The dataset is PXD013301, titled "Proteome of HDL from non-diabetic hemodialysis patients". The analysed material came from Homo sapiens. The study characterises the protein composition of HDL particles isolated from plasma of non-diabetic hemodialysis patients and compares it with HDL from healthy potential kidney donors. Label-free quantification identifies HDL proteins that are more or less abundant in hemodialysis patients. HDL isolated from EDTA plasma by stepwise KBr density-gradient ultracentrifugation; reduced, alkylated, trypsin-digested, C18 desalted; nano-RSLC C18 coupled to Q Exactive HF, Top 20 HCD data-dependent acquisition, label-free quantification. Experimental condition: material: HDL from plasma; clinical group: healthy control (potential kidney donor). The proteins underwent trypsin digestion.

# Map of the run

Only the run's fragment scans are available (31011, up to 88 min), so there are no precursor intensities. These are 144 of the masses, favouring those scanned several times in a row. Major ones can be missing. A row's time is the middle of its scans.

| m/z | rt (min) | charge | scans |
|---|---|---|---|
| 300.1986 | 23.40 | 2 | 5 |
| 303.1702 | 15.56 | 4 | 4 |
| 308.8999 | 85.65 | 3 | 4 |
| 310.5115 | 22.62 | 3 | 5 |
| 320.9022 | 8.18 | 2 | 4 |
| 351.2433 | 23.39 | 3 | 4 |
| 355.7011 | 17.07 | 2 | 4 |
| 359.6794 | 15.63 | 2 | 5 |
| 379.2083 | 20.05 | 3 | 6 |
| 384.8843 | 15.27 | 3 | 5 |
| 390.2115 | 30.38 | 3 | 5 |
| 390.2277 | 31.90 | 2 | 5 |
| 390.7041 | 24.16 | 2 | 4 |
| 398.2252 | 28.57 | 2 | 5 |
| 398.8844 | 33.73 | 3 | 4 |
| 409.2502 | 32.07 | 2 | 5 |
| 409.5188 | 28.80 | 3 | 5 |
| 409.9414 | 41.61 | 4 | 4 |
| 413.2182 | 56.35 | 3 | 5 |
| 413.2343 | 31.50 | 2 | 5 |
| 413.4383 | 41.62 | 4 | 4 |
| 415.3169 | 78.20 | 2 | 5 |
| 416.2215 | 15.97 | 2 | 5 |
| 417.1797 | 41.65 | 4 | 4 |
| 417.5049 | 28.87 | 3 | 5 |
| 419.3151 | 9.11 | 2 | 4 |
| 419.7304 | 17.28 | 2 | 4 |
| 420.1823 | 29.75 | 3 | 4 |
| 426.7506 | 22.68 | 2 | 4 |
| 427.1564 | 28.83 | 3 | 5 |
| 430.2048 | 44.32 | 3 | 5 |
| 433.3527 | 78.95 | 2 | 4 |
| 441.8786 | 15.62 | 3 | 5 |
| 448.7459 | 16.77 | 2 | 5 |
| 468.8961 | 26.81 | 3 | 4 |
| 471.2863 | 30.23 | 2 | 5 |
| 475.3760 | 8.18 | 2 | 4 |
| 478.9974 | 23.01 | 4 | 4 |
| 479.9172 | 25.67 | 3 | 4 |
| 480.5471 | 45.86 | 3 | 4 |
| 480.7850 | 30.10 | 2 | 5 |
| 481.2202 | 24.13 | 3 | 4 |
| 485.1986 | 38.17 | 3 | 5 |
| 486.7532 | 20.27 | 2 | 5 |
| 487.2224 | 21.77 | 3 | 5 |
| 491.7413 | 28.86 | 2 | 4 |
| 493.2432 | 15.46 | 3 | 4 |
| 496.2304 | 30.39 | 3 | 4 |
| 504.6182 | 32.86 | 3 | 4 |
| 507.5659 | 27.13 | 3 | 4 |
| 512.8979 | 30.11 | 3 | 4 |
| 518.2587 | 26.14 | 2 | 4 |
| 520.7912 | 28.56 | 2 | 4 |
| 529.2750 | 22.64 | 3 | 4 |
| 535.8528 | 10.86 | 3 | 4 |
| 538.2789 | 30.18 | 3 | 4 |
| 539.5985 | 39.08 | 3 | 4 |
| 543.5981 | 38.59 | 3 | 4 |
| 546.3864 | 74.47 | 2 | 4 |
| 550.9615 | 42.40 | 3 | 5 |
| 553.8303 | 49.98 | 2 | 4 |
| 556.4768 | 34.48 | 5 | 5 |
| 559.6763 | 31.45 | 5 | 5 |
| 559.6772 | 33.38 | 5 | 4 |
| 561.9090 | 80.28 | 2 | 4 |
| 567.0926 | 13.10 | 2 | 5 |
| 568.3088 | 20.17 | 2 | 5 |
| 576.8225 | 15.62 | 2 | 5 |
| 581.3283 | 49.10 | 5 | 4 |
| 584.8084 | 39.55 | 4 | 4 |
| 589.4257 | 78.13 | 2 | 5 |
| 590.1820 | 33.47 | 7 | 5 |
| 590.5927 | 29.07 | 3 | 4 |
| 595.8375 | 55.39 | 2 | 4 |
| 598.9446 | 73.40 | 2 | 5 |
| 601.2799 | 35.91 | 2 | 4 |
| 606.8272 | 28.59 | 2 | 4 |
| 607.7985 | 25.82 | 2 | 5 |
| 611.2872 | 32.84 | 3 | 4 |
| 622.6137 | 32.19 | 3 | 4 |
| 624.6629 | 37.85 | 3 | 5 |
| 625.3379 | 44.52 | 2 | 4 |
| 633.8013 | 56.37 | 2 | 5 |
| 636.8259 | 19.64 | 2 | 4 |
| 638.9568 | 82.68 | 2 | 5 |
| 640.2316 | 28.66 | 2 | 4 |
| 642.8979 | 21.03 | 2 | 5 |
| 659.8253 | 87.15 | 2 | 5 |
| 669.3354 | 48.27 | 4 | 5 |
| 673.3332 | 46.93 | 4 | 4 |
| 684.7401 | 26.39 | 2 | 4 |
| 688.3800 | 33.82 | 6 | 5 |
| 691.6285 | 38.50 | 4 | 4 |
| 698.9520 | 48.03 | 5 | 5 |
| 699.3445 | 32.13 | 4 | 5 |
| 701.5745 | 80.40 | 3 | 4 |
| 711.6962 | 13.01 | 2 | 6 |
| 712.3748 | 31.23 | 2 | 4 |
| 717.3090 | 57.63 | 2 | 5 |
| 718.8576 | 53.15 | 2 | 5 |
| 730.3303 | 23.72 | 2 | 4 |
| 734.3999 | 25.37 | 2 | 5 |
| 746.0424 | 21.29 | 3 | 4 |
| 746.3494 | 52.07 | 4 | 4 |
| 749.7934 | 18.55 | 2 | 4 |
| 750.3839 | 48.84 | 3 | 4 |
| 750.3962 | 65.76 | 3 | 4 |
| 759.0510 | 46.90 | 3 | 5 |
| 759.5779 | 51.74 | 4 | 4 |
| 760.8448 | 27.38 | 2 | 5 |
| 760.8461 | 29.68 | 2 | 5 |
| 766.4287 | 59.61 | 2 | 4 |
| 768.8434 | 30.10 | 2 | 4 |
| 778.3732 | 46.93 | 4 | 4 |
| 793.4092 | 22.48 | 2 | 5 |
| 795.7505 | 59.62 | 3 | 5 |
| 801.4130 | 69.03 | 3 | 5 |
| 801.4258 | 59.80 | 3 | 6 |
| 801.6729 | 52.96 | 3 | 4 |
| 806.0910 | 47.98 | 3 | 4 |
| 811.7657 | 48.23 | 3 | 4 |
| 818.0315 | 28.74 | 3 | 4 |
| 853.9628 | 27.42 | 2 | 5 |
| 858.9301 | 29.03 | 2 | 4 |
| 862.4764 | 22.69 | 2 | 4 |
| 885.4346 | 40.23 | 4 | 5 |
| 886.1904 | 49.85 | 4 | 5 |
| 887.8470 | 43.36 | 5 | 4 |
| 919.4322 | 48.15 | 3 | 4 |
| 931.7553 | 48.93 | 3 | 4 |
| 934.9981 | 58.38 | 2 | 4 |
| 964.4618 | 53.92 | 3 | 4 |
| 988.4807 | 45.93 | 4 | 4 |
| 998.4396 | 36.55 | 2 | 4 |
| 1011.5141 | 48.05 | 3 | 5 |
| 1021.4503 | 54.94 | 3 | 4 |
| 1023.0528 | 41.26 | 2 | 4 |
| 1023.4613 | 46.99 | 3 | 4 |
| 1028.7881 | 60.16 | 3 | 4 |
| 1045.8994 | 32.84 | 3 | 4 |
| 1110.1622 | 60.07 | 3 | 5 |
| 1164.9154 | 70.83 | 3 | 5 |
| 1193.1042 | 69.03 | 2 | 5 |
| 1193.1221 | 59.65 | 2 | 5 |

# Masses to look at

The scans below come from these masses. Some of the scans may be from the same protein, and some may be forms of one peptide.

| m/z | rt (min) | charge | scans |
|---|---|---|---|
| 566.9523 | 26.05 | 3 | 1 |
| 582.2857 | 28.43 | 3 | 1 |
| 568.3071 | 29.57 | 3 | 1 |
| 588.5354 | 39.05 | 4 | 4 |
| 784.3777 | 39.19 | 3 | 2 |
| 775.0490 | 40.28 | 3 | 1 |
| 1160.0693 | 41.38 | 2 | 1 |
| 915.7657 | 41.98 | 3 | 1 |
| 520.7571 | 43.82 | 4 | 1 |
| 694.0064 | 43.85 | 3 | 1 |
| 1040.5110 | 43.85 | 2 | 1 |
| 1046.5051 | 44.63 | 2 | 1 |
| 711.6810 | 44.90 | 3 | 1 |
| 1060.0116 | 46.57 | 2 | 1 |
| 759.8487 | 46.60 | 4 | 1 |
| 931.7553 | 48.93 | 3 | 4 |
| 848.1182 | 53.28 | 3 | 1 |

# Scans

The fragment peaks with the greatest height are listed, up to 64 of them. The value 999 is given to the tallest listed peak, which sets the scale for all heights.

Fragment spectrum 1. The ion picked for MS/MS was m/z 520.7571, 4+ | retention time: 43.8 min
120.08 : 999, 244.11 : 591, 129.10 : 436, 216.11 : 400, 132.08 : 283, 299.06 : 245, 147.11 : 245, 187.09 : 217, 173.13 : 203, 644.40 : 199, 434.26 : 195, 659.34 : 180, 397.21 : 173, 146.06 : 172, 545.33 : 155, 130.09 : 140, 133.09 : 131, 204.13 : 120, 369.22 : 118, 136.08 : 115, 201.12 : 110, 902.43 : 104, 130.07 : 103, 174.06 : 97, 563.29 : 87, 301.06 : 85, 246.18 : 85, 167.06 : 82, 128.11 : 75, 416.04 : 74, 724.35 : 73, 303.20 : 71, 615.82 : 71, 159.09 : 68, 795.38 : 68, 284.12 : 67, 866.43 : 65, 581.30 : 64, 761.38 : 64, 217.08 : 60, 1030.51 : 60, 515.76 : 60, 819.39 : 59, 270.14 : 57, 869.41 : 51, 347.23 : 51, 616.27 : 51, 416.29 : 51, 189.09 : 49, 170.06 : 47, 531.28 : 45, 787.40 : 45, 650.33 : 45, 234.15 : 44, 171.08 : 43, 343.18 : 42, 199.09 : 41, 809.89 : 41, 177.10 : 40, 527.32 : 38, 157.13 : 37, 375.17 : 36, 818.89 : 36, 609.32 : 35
Peptide matches:
1. GWVTDGFSSLKDYW(+3.99)STVK (high, 85%)
Protein: Apolipoprotein C-III (APOC3, P02656)
Interpreted peaks:
- y1 +K, 147.11
- y2 +V, 246.18
- y3 +T, 347.23
- y4 +S, 434.26
- y6 +YW(+3.99), 787.40
- y7 +D, 902.43
- y8 +K, 1030.51
- y8++, 515.76
- y10++ +SL, 615.82
- y11++ +S, 659.34
- y13++ +GF, 761.38
- y14++ +D, 818.89
- y15++ +T, 869.41
- b2 +GW, 244.11
- b3 +V, 343.18
- b6 +TDG, 616.27
- y1-H2O, 129.10
- y1-NH3, 130.09
- y11-H2O++, 650.33
- y12-NH3++, 724.35
- y14-H2O++, 809.89
- a2, 216.11
- int(ST-H2O), 171.08
- int(VT-CO), 173.13
- int(ST), 189.09
- int(VT), 201.12
- int(TD), 217.08
- immonium F, 120.08
- immonium Y, 136.08
- immonium W, 159.09
- y14++ isotope, 819.39

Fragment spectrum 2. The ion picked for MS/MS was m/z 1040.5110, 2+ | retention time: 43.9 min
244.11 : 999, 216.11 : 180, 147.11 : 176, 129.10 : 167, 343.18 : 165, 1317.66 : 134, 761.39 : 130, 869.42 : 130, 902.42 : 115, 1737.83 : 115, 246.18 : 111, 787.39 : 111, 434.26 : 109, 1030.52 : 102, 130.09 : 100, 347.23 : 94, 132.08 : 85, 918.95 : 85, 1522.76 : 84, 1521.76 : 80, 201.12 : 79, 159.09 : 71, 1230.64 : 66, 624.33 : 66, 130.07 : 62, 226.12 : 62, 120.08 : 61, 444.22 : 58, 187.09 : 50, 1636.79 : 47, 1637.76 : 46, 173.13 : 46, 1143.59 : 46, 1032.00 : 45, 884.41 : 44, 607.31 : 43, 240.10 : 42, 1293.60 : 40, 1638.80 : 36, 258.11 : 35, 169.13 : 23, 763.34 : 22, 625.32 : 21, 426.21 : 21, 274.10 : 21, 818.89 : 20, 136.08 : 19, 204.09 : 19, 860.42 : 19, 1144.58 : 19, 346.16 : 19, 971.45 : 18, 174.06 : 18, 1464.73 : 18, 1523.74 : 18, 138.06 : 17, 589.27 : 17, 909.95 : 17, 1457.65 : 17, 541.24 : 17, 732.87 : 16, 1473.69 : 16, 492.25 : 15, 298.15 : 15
The same neutral mass as scan 1, at another charge and at about the same time. Shared peaks include scan 1's y3, y4, y6, y7, y8, y13++, y14++ and y15++.
Peptide matches:
1. GWVTDGFSSLKDYW(+3.99)STVK (high, 90%)
Protein: Apolipoprotein C-III (APOC3, P02656)
Interpreted peaks:
- y1 +K, 147.11
- y2 +V, 246.18
- y3 +T, 347.23
- y4 +S, 434.26
- y5 +W(+3.99), 624.33
- y6 +Y, 787.39
- y7 +D, 902.42
- y8 +K, 1030.52
- y9 +L, 1143.59
- y10 +S, 1230.64
- y11 +S, 1317.66
- y12 +F, 1464.73
- y12++, 732.87
- y13 +G, 1521.76
- y13++, 761.39
- y14 +D, 1636.79
- y14++, 818.89
- y15 +T, 1737.83
- y15++, 869.42
- y16++ +V, 918.95
- b2 +GW, 244.11
- b3 +V, 343.18
- b4 +T, 444.22
- b7 +DGF, 763.34
- b12, 1293.60
- y1-H2O, 129.10
- y1-NH3, 130.09
- y5-NH3, 607.31
- y7-H2O, 884.41
- y15-H2O++, 860.42
- y16-H2O++, 909.95
- b4-H2O, 426.21
- b5-H2O, 541.24
- a2, 216.11
- precursor-NH3++, 1032.00
- int(VT-CO), 173.13
- int(VT), 201.12
- immonium F, 120.08
- immonium Y, 136.08
- immonium W, 159.09
- y13 isotope, 1522.76

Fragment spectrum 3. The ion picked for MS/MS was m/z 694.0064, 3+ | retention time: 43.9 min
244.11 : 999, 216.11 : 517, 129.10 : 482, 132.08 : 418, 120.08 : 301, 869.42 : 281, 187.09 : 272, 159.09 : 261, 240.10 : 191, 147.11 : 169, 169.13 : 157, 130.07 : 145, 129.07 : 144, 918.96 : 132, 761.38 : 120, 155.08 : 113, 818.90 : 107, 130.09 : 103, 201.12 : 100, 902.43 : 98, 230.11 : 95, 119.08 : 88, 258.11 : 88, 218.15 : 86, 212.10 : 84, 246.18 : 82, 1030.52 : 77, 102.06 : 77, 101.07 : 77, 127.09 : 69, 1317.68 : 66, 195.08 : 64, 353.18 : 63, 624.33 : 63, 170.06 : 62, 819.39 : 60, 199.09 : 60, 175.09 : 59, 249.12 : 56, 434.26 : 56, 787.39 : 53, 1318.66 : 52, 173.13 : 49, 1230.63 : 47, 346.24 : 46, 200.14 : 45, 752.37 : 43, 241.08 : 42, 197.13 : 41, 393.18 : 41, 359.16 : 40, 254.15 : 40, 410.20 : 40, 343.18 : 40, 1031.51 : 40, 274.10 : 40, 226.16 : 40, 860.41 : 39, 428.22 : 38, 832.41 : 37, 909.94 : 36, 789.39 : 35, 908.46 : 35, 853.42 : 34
The same neutral mass as scan 1, at another charge and at about the same time. Recurring here: that scan's y2, y4, y6, y7, y8, y13++, y14++ and y15++.
Peptide matches:
1. GWVTDGFSSLKDYW(+3.99)STVK (high, 90%)
Protein: Apolipoprotein C-III (APOC3, P02656)
Interpreted peaks:
- y1 +K, 147.11
- y2 +V, 246.18
- y4 +ST, 434.26
- y5 +W(+3.99), 624.33
- y6 +Y, 787.39
- y7 +D, 902.43
- y8 +K, 1030.52
- y10 +SL, 1230.63
- y11 +S, 1317.68
- y13++ +GF, 761.38
- y14++ +D, 818.90
- y15++ +T, 869.42
- y16++ +V, 918.96
- b2 +GW, 244.11
- b3 +V, 343.18
- y1-H2O, 129.10
- y1-NH3, 130.09
- y13-H2O++, 752.37
- y16-H2O++, 909.94
- a2, 216.11
- int(VT-CO), 173.13
- int(VT), 201.12
- int(TDG), 274.10
- immonium F, 120.08
- immonium W, 159.09

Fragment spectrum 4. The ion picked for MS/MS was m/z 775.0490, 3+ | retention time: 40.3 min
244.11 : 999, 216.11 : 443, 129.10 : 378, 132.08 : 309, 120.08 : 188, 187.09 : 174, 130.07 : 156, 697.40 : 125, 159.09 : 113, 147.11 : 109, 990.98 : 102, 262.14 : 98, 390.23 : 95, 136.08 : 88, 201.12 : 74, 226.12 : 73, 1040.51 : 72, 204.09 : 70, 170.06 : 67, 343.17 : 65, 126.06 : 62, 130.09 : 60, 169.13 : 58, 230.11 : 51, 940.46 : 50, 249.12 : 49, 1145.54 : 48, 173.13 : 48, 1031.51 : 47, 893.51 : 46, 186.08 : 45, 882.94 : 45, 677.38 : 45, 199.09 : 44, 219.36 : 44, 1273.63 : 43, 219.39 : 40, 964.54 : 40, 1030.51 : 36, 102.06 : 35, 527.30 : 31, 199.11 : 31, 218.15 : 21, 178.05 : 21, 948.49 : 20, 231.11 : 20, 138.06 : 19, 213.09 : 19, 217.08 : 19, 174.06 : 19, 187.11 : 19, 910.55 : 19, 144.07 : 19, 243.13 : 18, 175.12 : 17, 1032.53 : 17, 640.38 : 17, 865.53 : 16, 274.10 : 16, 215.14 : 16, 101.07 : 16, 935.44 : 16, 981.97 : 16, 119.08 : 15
Compared with scan 2, the neutral mass is about 243.12 Da heavier. The peaks in common include that scan's b2, b3 and y1. Shifted by that mass, divided by the ion's charge: scan 2's y4 to 677.38 (y6 here), y6 to 1030.51 (y8 here), y7 to 1145.54 (y9 here), y8 to 1273.63 (y10 here), y13++ to 882.94 (y15++ here).
Peptide matches:
1. GWVTDGFSSLKDYW(+3.99)STVKDK (high, 85%)
Protein: Apolipoprotein C-III (APOC3, P02656)
Interpreted peaks:
- y1 +K, 147.11
- y2 +D, 262.14
- y3 +K, 390.23
- y6 +STV, 677.38
- y8 +YW(+3.99), 1030.51
- y9 +D, 1145.54
- y10 +K, 1273.63
- y15++, 882.94
- y16++ +D, 940.46
- y17++ +T, 990.98
- y18++ +V, 1040.51
- b2 +GW, 244.11
- b3 +V, 343.17
- b18++, 1031.51
- y1-H2O, 129.10
- y1-NH3, 130.09
- y3-NH3++, 187.11
- y17-H2O++, 981.97
- a2, 216.11
- int(VT-CO), 173.13
- int(VT), 201.12
- int(TD), 217.08
- int(TDG), 274.10
- immonium F, 120.08
- immonium Y, 136.08
- immonium W, 159.09

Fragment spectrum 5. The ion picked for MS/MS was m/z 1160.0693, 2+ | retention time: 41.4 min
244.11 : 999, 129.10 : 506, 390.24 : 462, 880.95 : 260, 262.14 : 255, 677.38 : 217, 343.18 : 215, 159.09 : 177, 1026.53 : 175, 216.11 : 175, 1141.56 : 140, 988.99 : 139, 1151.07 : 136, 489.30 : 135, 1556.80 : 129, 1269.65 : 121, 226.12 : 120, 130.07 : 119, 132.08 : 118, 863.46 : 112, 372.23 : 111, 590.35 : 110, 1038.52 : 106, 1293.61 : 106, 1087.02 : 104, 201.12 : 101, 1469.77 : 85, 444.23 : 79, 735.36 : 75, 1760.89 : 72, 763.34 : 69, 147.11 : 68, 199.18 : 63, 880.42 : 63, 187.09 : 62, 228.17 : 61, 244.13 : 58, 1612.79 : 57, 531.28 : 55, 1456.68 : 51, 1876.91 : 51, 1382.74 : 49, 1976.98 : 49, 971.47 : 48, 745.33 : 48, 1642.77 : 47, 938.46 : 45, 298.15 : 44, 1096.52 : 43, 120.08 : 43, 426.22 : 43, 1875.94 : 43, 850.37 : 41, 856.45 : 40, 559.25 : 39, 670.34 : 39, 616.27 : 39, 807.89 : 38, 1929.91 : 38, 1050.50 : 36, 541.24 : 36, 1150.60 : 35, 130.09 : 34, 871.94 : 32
Compared with scan 4, the neutral mass is about 4.00 Da lighter. Recurring here: scan 4's b2, b3, y1, y2, y3 and y6. Moved by the same mass, divided by the ion's charge: scan 4's y8 to 1026.53, y9 to 1141.56, y10 to 1269.65, y15++ to 880.95, y16++ to 938.46.
Peptide matches:
1. GWVTDGFSSLKDYWSTVKDK (very high, 99%)
Protein: Apolipoprotein C-III (APOC3, P02656)
Interpreted peaks:
- y1 +K, 147.11
- y2 +D, 262.14
- y3 +K, 390.24
- y4 +V, 489.30
- y5 +T, 590.35
- y6 +S, 677.38
- y7 +W, 863.46
- y8 +Y, 1026.53
- y9 +D, 1141.56
- y10 +K, 1269.65
- y11 +L, 1382.74
- y12 +S, 1469.77
- y13 +S, 1556.80
- y15 +GF, 1760.89
- y15++, 880.95
- y16 +D, 1875.94
- y16++, 938.46
- y17 +T, 1976.98
- y17++, 988.99
- y18++ +V, 1038.52
- b2 +GW, 244.11
- b3 +V, 343.18
- b4 +T, 444.23
- b5 +D, 559.25
- b6 +G, 616.27
- b7 +F, 763.34
- b8 +S, 850.37
- b10 +SL, 1050.50
- b12 +KD, 1293.61
- b13 +Y, 1456.68
- b14 +W, 1642.77
- b17 +STV, 1929.91
- b19++ +KD, 1087.02
- y1-H2O, 129.10
- y1-NH3, 130.09
- y2-H2O, 244.13
- y3-H2O, 372.23
- y15-H2O++, 871.94
- b4-H2O, 426.22
- b5-H2O, 541.24
- b7-H2O, 745.33
- a2, 216.11
- precursor-H2O++, 1151.07
- int(VT), 201.12
- int(VK), 228.17
- immonium F, 120.08
- immonium W, 159.09

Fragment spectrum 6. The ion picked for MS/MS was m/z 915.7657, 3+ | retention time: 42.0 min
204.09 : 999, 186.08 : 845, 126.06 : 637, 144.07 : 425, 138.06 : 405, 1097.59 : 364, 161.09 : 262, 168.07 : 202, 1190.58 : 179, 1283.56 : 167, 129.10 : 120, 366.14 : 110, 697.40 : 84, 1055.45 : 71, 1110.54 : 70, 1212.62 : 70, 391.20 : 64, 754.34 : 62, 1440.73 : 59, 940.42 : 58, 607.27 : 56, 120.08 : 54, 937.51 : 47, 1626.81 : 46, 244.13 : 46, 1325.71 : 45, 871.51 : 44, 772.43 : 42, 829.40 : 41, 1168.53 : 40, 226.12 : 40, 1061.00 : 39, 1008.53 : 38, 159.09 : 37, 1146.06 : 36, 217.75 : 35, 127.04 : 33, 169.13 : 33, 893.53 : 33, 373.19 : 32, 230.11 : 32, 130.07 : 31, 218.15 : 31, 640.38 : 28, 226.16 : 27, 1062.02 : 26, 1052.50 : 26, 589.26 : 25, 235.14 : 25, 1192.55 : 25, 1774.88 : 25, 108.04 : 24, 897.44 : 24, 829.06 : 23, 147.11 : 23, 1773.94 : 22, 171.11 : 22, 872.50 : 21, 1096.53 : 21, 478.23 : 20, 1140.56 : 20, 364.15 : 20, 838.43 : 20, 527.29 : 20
Peptide matches:
1. DKFSEFWDLDPEVRPTSAVAA, carrying O-linked sugar of composition HexNAc1Hex1 (+365.132 Da) at an undetermined site (high, 90%)
Protein: Apolipoprotein C-III (APOC3, P02656)
Interpreted peaks:
- y2 +AA, 161.09
- y8, 772.43
- y9 +V, 871.51
- y11 +PE, 1097.59
- y12 +D, 1212.62
- y13 +L, 1325.71
- y14 +D, 1440.73
- y15 +W, 1626.81
- b2 +DK, 244.13
- b3 +F, 391.20
- b4 +S, 478.23
- b5 +E, 607.27
- b6 +F, 754.34
- b7 +W, 940.42
- b8 +D, 1055.45
- b9 +L, 1168.53
- b10 +D, 1283.56
- b18++, 1061.00
- b19++ +V, 1110.54
- b20++ +A, 1146.06
- b2-H2O, 226.12
- b3-H2O, 373.19
- b5-H2O, 589.26
- HexNAc fragment oxonium, 138.06
- HexNAc fragment oxonium, 144.07
- HexNAc-2H2O oxonium, 168.07
- HexNAc-H2O oxonium, 186.08
- HexNAc oxonium, 204.09
- HexHexNAc oxonium, 366.14
- Y0++, 1190.58
- int(AV), 171.11
- int(FSE), 364.15
- immonium F, 120.08
- immonium W, 159.09

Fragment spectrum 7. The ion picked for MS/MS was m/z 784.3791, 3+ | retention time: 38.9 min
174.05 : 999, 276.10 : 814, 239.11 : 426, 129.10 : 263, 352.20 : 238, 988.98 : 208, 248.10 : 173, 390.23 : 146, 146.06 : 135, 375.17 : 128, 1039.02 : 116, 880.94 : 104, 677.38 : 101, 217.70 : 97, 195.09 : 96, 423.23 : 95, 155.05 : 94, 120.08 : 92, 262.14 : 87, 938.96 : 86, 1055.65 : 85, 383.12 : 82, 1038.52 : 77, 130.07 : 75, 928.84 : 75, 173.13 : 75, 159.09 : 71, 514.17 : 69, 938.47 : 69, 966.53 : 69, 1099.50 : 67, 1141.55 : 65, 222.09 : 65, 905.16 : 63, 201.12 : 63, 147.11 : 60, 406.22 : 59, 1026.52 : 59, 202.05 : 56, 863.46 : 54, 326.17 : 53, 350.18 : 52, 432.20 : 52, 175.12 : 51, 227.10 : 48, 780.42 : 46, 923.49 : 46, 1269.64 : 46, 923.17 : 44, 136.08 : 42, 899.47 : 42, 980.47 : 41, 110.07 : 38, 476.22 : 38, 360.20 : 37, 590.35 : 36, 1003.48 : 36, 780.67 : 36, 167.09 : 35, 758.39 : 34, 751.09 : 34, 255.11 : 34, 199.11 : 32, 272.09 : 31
Compared with scan 5, this peptide measures about 31.99 Da heavier. The peaks in common include that scan's y7, y8, y9, y10, y15++, y16++, y17++ and y18++. Shifted by that mass: scan 5's b2 to 276.10, b3 to 375.17, b4 to 476.22.
Peptide matches:
1. GW(+31.99)VTDGFSSLKDYWSTVKDK (high, 90%)
Protein: Apolipoprotein C-III (APOC3, P02656)
Interpreted peaks:
- y1 +K, 147.11
- y2 +D, 262.14
- y3 +K, 390.23
- y5 +TV, 590.35
- y6 +S, 677.38
- y7 +W, 863.46
- y8 +Y, 1026.52
- y9 +D, 1141.55
- y10 +K, 1269.64
- y15++, 880.94
- y16++ +D, 938.47
- y17++ +T, 988.98
- y18++ +V, 1038.52
- b2 +GW(+31.99), 276.10
- b3 +V, 375.17
- b4 +T, 476.22
- y1-H2O, 129.10
- y17-NH3++, 980.47
- a2, 248.10
- immonium F, 120.08
- immonium Y, 136.08
- immonium W, 159.09
- y18++ isotope, 1039.02

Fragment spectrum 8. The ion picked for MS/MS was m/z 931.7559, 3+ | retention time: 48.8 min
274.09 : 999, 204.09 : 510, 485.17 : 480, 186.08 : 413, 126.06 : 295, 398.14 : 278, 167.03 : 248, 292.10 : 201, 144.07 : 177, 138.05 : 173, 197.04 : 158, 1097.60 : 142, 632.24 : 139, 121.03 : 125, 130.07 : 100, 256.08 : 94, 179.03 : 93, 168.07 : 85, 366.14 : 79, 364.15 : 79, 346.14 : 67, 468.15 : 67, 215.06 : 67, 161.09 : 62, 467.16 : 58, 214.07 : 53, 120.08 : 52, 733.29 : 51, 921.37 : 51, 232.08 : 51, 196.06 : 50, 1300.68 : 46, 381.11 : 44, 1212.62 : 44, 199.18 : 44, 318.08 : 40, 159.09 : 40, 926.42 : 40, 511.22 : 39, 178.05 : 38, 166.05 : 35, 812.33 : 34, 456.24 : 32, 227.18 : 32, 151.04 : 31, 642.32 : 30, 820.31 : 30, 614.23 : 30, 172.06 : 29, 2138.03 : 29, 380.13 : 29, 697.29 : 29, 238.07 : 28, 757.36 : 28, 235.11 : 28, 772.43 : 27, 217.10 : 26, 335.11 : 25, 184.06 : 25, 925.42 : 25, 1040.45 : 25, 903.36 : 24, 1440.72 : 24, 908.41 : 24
Peptide matches: not identified

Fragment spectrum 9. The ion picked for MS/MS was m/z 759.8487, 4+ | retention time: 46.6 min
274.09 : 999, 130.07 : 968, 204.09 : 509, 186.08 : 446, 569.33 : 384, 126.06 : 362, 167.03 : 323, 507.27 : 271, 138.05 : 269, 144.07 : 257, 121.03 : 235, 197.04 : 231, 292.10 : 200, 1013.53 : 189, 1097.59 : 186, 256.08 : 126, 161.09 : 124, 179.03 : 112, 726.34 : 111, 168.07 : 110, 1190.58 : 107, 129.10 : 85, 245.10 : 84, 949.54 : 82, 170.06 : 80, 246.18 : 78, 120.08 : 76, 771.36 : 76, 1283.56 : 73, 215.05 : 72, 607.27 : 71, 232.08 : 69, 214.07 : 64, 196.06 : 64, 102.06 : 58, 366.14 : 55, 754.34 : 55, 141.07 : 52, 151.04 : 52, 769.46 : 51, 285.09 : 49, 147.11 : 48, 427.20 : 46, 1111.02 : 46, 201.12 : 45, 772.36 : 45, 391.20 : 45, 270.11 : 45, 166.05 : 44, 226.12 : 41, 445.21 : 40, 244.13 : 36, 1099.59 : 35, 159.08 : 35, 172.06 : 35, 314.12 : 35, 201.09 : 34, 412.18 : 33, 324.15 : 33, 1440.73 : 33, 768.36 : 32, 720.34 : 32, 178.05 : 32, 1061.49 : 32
Peptide matches: unassigned

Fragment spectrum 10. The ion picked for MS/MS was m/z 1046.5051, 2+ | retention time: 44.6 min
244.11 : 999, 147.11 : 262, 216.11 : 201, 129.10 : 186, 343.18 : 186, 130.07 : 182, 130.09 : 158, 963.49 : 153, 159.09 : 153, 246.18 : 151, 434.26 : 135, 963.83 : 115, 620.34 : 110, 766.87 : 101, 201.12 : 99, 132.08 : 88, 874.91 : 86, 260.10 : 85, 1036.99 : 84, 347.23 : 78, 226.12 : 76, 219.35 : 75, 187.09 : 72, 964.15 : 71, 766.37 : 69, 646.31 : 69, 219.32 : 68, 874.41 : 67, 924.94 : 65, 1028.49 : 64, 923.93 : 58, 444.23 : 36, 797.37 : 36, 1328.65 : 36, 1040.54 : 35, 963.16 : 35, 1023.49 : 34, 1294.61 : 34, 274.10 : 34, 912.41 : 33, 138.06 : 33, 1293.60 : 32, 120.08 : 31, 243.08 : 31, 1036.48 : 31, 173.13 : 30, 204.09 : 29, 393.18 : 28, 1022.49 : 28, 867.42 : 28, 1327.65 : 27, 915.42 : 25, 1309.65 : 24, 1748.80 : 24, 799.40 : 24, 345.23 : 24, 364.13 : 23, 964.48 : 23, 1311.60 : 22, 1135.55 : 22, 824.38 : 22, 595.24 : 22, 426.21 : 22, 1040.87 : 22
Peptide matches: no peptide assigned

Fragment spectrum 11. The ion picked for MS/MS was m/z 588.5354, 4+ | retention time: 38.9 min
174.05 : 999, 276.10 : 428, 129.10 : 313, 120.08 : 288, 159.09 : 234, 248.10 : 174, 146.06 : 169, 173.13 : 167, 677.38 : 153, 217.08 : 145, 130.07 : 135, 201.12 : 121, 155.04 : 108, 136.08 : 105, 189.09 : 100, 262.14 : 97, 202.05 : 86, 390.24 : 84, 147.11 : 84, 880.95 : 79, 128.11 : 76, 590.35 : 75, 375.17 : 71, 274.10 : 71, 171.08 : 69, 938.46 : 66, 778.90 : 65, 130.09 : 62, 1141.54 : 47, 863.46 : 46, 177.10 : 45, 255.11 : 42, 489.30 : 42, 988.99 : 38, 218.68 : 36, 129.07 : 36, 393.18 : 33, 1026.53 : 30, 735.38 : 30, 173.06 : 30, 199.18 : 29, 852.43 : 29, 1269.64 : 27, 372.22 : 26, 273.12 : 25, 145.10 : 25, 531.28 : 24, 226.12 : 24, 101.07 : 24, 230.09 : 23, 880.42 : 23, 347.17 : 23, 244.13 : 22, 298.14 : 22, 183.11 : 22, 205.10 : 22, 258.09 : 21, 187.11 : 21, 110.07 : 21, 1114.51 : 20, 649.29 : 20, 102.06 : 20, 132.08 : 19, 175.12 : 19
The same neutral mass as scan 7, at another charge and at about the same time. Shared peaks include that scan's y6, y7, y8, y9, y10, y15++, y16++ and y17++.
Peptide matches:
1. GW(+31.99)VTDGFSSLKDYWSTVKDK (high, 90%)
Protein: Apolipoprotein C-III (APOC3, P02656)
Interpreted peaks:
- y1 +K, 147.11
- y2 +D, 262.14
- y3 +K, 390.24
- y4 +V, 489.30
- y5 +T, 590.35
- y6 +S, 677.38
- y7 +W, 863.46
- y8 +Y, 1026.53
- y9 +D, 1141.54
- y10 +K, 1269.64
- y12++ +SL, 735.38
- y13++ +S, 778.90
- y14++ +F, 852.43
- y15++ +G, 880.95
- y16++ +D, 938.46
- y17++ +T, 988.99
- b2 +GW(+31.99), 276.10
- b3 +V, 375.17
- y1-H2O, 129.10
- y1-NH3, 130.09
- y2-H2O, 244.13
- y3-H2O, 372.22
- y3-NH3++, 187.11
- b2-H2O, 258.09
- a2, 248.10
- a3, 347.17
- int(ST-H2O), 171.08
- int(DG), 173.06
- int(VT-CO), 173.13
- int(GF-CO), 177.10
- int(VT-H2O), 183.11
- int(ST), 189.09
- int(VT), 201.12
- int(GF), 205.10
- int(TD), 217.08
- int(TDG), 274.10
- immonium F, 120.08
- immonium Y, 136.08
- immonium W, 159.09

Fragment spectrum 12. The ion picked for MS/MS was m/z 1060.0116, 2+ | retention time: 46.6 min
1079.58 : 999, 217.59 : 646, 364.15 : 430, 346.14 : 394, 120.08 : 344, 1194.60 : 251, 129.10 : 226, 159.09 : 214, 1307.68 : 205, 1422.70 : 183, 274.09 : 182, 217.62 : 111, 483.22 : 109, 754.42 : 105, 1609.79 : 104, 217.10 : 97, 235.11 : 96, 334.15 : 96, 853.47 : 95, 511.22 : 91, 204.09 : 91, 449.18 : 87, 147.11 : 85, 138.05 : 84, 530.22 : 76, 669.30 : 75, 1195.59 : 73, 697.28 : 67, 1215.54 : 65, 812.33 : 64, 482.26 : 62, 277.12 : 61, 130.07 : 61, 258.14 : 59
Peptide matches:
1. FSEFWDLDPEVRPT(-18.01)SAVAA (low, 55%)
2. FSEFWDLDPEVRPTS(-18.01)AVAA (very low, 25%)
Protein: Apolipoprotein C-III (APOC3, P02656), if the peptide is right
Interpreted peaks under the best match:
- y8, 754.42
- y9 +V, 853.47
- y11 +PE, 1079.58
- y12 +D, 1194.60
- y13 +L, 1307.68
- y14 +D, 1422.70
- b2 +FS, 235.11
- b3 +E, 364.15
- b4 +F, 511.22
- b6 +WD, 812.33
- b2-H2O, 217.10
- b3-H2O, 346.14
- a4, 483.22
- int(SAV), 258.14
- int(EF), 277.12
- int(FW), 334.15
- int(FWD), 449.18
- int(WDLD), 530.22
- immonium F, 120.08
- immonium W, 159.09

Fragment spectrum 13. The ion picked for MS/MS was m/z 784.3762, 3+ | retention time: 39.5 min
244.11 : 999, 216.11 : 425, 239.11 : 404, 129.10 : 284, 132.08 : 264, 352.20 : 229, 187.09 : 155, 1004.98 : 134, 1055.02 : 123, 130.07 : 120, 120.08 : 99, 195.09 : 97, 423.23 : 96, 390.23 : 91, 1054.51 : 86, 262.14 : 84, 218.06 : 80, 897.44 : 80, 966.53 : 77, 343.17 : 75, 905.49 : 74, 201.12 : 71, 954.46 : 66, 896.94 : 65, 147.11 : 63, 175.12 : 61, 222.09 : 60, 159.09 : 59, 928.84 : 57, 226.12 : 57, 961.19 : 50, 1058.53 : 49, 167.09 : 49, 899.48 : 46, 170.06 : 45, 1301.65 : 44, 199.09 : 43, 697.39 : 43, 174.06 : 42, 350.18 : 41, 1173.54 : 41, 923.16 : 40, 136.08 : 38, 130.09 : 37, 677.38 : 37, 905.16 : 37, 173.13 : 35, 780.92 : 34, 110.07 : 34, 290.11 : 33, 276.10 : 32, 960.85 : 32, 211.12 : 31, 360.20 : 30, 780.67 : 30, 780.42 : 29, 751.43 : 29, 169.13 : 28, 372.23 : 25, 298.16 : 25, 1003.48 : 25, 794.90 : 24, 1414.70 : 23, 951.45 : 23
Same neutral mass as scan 11, at another charge. A modification may sit on another residue here, which would move the fragments between the two sites. Shared peaks include scan 11's y1, y2, y3 and y6.
Peptide matches:
1. GWVTDGFSSLKDYW(+31.99)STVKDK (high, 85%)
Protein: Apolipoprotein C-III (APOC3, P02656)
Interpreted peaks:
- y1 +K, 147.11
- y2 +D, 262.14
- y3 +K, 390.23
- y6 +STV, 677.38
- y8 +YW(+31.99), 1058.53
- y9 +D, 1173.54
- y10 +K, 1301.65
- y11 +L, 1414.70
- y13++ +SS, 794.90
- y15++ +GF, 896.94
- y16++ +D, 954.46
- y17++ +T, 1004.98
- y18++ +V, 1054.51
- b2 +GW, 244.11
- b3 +V, 343.17
- y1-H2O, 129.10
- y1-NH3, 130.09
- y3-H2O, 372.23
- a2, 216.11
- int(VT-CO), 173.13
- int(VT), 201.12
- immonium F, 120.08
- immonium Y, 136.08
- immonium W, 159.09
- y15++ isotope, 897.44
- y18++ isotope, 1055.02

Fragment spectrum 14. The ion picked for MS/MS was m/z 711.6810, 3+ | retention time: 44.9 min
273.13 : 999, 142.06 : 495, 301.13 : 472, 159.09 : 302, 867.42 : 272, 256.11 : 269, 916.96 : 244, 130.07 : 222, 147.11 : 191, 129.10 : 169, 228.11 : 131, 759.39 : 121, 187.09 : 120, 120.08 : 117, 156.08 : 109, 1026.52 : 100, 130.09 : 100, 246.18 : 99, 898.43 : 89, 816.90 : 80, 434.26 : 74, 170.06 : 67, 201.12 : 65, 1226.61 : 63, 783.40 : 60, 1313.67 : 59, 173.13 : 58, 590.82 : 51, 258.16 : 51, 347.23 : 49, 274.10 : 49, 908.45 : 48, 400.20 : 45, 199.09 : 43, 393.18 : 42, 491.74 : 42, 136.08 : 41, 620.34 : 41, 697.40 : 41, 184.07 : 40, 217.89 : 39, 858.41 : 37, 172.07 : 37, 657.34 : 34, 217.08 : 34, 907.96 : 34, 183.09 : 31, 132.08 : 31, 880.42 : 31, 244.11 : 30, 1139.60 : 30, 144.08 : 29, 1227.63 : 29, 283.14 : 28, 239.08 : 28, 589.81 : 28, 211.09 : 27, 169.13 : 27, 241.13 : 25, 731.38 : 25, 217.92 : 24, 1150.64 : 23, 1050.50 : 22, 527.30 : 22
Relative to scan 2, the neutral mass is about 53.01 Da heavier. Recurring here: that scan's y1, y2, y3 and y4. Shifted by that mass, divided by the ion's charge: that scan's y12++ to 759.39 (y13++ here).
Peptide matches:
1. (+57.02)-GWVTDGFSSLKDYWSTVK (moderate, 70%)
Protein: Apolipoprotein C-III (APOC3, P02656), if the peptide is right
Interpreted peaks:
- y1 +K, 147.11
- y2 +V, 246.18
- y3 +T, 347.23
- y4 +S, 434.26
- y5 +W, 620.34
- y6 +Y, 783.40
- y7 +D, 898.43
- y8 +K, 1026.52
- y9 +L, 1139.60
- y11 +SS, 1313.67
- y11++, 657.34
- y13++ +GF, 759.39
- y14++ +D, 816.90
- y15++ +T, 867.42
- y16++ +V, 916.96
- b2 +(+57.02)-GW, 301.13
- b3 +V, 400.20
- y1-H2O, 129.10
- y1-NH3, 130.09
- y7-H2O, 880.42
- y15-H2O++, 858.41
- y16-H2O++, 907.96
- y16-NH3++, 908.45
- a2, 273.13
- int(VT-CO), 173.13
- int(VT), 201.12
- int(TD), 217.08
- int(TDG), 274.10
- immonium F, 120.08
- immonium Y, 136.08
- immonium W, 159.09

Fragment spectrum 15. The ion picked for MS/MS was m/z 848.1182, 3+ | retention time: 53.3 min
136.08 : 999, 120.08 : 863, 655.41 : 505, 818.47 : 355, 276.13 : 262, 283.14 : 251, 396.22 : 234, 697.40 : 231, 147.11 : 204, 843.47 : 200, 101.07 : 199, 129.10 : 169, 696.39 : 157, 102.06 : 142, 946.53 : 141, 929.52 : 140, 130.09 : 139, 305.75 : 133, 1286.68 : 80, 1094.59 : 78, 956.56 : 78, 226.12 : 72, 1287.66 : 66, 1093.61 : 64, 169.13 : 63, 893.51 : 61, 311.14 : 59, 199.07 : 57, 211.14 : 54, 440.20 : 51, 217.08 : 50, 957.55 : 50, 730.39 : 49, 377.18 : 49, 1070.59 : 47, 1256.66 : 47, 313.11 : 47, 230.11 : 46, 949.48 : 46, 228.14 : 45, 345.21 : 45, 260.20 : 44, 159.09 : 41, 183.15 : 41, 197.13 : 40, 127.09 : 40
Peptide matches:
1. IPQPLFFINSEYFQYPANIIK (very high, 99%)
Protein: Platelet-activating factor acetylhydrolase (PLA2G7, Q13093)
Interpreted peaks:
- y1 +K, 147.11
- y2 +I, 260.20
- y6, 655.41
- y7 +Y, 818.47
- y8 +Q, 946.53
- y9 +F, 1093.61
- y10 +Y, 1256.66
- b2 +IP, 211.14
- b7, 843.47
- b8 +I, 956.56
- b9 +N, 1070.59
- b11 +SE, 1286.68
- y1-H2O, 129.10
- y1-NH3, 130.09
- y8-NH3, 929.52
- a2, 183.15
- int(SE-H2O), 199.07
- int(SE), 217.08
- int(PQ), 226.12
- int(IN), 228.14
- int(FQ), 276.13
- int(PAN), 283.14
- int(YF), 311.14
- int(PANI), 396.22
- int(PQPLFF), 730.39
- immonium Q, 101.07
- immonium E, 102.06
- immonium F, 120.08
- immonium Y, 136.08

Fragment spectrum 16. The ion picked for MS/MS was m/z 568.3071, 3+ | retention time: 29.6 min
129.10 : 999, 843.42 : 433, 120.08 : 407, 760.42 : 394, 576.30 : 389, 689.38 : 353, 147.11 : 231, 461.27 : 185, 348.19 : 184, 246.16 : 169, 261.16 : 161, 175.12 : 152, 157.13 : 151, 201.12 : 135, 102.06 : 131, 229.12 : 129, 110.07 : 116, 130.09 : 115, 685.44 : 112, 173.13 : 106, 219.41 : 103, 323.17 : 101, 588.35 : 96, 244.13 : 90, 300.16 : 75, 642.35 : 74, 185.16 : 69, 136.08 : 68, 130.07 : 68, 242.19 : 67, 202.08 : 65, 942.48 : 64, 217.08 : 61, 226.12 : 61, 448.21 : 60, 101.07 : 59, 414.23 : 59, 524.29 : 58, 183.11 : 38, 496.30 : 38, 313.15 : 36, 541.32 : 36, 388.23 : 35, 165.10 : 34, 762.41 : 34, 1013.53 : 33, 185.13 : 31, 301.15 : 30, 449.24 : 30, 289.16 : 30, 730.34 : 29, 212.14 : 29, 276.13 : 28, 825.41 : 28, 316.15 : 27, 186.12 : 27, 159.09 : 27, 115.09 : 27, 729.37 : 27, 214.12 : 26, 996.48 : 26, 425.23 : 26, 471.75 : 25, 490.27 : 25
Peptide matches:
1. LKGDIDSNVAIDLSNK as its M+1 isotope (very high, 99%)
Protein: Platelet-activating factor acetylhydrolase (PLA2G7, Q13093)
Interpreted peaks:
- y1 +K, 147.11
- y2 +N, 261.16
- y3 +S, 348.19
- y4 +L, 461.27
- y5 +D, 576.30
- y6 +I, 689.38
- y7 +A, 760.42
- b2 +LK, 242.19
- b4 +GD, 414.23
- b6 +ID, 642.35
- b7 +S, 729.37
- b8 +N, 843.42
- b9 +V, 942.48
- b9++, 471.75
- b10 +A, 1013.53
- y1-H2O, 129.10
- y1-NH3, 130.09
- y2-NH3, 244.13
- b8-H2O, 825.41
- int(AI-CO), 157.13
- int(LS-CO), 173.13
- int(LS-H2O), 183.11
- int(AI), 185.13
- int(KG), 186.12
- int(LS), 201.12
- int(SN), 202.08
- int(NV), 214.12
- int(DI), 229.12
- int(AID), 300.16
- int(KGD), 301.15

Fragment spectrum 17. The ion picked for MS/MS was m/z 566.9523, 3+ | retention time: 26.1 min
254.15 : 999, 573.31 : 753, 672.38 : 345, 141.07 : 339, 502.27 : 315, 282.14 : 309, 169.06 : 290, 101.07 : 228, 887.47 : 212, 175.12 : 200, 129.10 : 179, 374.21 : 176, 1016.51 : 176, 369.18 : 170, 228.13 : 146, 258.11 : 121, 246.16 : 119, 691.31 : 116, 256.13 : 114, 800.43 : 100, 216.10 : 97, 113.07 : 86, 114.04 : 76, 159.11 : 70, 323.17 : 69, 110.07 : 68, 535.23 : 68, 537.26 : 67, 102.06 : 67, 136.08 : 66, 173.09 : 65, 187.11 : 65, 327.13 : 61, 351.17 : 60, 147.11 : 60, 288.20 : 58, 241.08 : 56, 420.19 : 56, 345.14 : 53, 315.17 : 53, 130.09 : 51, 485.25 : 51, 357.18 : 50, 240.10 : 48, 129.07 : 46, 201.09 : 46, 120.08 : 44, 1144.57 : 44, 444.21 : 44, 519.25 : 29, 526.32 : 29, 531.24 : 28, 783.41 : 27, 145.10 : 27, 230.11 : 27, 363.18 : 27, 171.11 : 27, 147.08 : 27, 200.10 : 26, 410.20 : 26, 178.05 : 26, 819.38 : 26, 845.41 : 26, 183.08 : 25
Peptide matches:
1. D(-18.01)ALSSVQESQVAQQAR (high, 90%)
Protein: Apolipoprotein C-III (APOC3, P02656)
Interpreted peaks:
- y1 +R, 175.12
- y2 +A, 246.16
- y3 +Q, 374.21
- y4 +Q, 502.27
- y5 +A, 573.31
- y6 +V, 672.38
- y7 +Q, 800.43
- y8 +S, 887.47
- y9 +E, 1016.51
- y10 +Q, 1144.57
- b2 +D(-18.01)A, 169.06
- b3 +L, 282.14
- b4 +S, 369.18
- y4-NH3, 485.25
- y7-NH3, 783.41
- b4-H2O, 351.17
- b6-H2O, 537.26
- a2, 141.07
- a3, 254.15
- int(SV-CO), 159.11
- int(VA), 171.11
- int(SV), 187.11
- int(AQ), 200.10
- int(SQ), 216.10
- int(VQ), 228.13
- int(QE-CO), 230.11
- int(QE-H2O), 240.10
- int(QE), 258.11
- int(SVQ), 315.17
- int(QES-H2O), 327.13
- int(QES), 345.14
- int(SVQE), 444.21
- immonium Q, 101.07
- immonium E, 102.06

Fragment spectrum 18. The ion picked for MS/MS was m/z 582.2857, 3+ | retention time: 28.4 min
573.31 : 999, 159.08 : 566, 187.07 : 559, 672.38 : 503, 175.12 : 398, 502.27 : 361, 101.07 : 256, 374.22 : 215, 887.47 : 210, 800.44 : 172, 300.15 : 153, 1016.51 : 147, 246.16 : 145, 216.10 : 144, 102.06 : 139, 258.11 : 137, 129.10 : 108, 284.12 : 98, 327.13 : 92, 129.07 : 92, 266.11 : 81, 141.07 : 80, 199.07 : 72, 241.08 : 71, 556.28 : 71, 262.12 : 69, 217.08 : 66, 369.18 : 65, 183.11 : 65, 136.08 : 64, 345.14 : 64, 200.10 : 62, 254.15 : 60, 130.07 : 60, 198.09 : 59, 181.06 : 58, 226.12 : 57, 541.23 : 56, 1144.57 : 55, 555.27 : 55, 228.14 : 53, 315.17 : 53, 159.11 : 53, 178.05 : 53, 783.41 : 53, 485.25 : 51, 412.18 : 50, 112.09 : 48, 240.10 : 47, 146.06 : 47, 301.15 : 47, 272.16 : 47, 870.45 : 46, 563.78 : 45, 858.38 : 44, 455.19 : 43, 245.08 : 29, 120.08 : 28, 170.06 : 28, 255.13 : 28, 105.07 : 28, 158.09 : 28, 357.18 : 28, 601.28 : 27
Relative to scan 17, the neutral mass is about 46.00 Da heavier. Shared peaks include that scan's y3, y4, y5, y6, y7, y8, y9 and y10.
Peptide matches:
1. DALSS(+27.99)VQESQVAQQAR (moderate, 80%)
2. DALS(+27.99)SVQESQVAQQAR (very low, 10%)
Protein: Apolipoprotein C-III (APOC3, P02656)
Interpreted peaks under the best match:
- y1 +R, 175.12
- y2 +A, 246.16
- y3 +Q, 374.22
- y4 +Q, 502.27
- y5 +A, 573.31
- y6 +V, 672.38
- y7 +Q, 800.44
- y8 +S, 887.47
- y9 +E, 1016.51
- y10 +Q, 1144.57
- b2 +DA, 187.07
- b3 +L, 300.15
- b6 +SS(+27.99)V, 601.28
- b8 +QE, 858.38
- y1-NH3, 158.09
- y4-NH3, 485.25
- y5-NH3, 556.28
- y7-NH3, 783.41
- y8-NH3, 870.45
- y10-H2O++, 563.78
- b4-H2O, 369.18
- a2, 159.08
- a3, 272.16
- int(SQ-H2O), 198.09
- int(ES-H2O), 199.07
- int(AQ), 200.10
- int(SQ), 216.10
- int(ES), 217.08
- int(VQ), 228.14
- int(QE-H2O), 240.10
- int(QE), 258.11
- int(SQV), 315.17
- int(QES-H2O), 327.13
- int(QES), 345.14
- immonium Q, 101.07
- immonium E, 102.06
- immonium R-NH3, 112.09

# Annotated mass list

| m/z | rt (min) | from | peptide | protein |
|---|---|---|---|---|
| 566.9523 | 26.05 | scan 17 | D(-18.01)ALSSVQESQVAQQAR | APOC3 |
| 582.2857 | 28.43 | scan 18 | DALSS(+27.99)VQESQVAQQAR (site uncertain) | APOC3 |
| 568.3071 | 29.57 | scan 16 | LKGDIDSNVAIDLSNK as its M+1 isotope | PLA2G7 |
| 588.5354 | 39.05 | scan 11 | GW(+31.99)VTDGFSSLKDYWSTVKDK | APOC3 |
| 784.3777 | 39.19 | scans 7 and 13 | GW(+31.99)VTDGFSSLKDYWSTVKDK | APOC3 |
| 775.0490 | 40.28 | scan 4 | GWVTDGFSSLKDYW(+3.99)STVKDK | APOC3 |
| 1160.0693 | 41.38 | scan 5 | GWVTDGFSSLKDYWSTVKDK | APOC3 |
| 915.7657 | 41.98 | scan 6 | DKFSEFWDLDPEVRPTSAVAA + O-linked sugar of composition HexNAc1Hex1 (+365.132 Da) (site open) | APOC3 |
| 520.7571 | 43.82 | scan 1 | GWVTDGFSSLKDYW(+3.99)STVK | APOC3 |
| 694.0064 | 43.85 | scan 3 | GWVTDGFSSLKDYW(+3.99)STVK | APOC3 |
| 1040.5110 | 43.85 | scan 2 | GWVTDGFSSLKDYW(+3.99)STVK | APOC3 |
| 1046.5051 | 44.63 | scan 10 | no label | - |
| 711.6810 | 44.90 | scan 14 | (+57.02)-GWVTDGFSSLKDYWSTVK (uncertain) | APOC3, if the peptide is right |
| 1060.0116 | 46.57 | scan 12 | FSEFWDLDPEVRPT(-18.01)SAVAA (uncertain) | APOC3, if the peptide is right |
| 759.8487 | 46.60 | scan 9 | no label | - |
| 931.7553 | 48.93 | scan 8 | no label | - |
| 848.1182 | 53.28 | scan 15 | IPQPLFFINSEYFQYPANIIK | PLA2G7 |

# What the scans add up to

- Scans 1, 2, 3, 4, 5, 6, 7, 11, 13, 17 and 18: 4 peptides of Apolipoprotein C-III (APOC3, P02656). These scans cover residues 45-99 of its 99 residues. Scans 12 and 14 may belong here too.
- Scans 15 and 16: 2 peptides of Platelet-activating factor acetylhydrolase (PLA2G7, Q13093). These scans cover residues 310-330 and 371-386 of its 441 residues.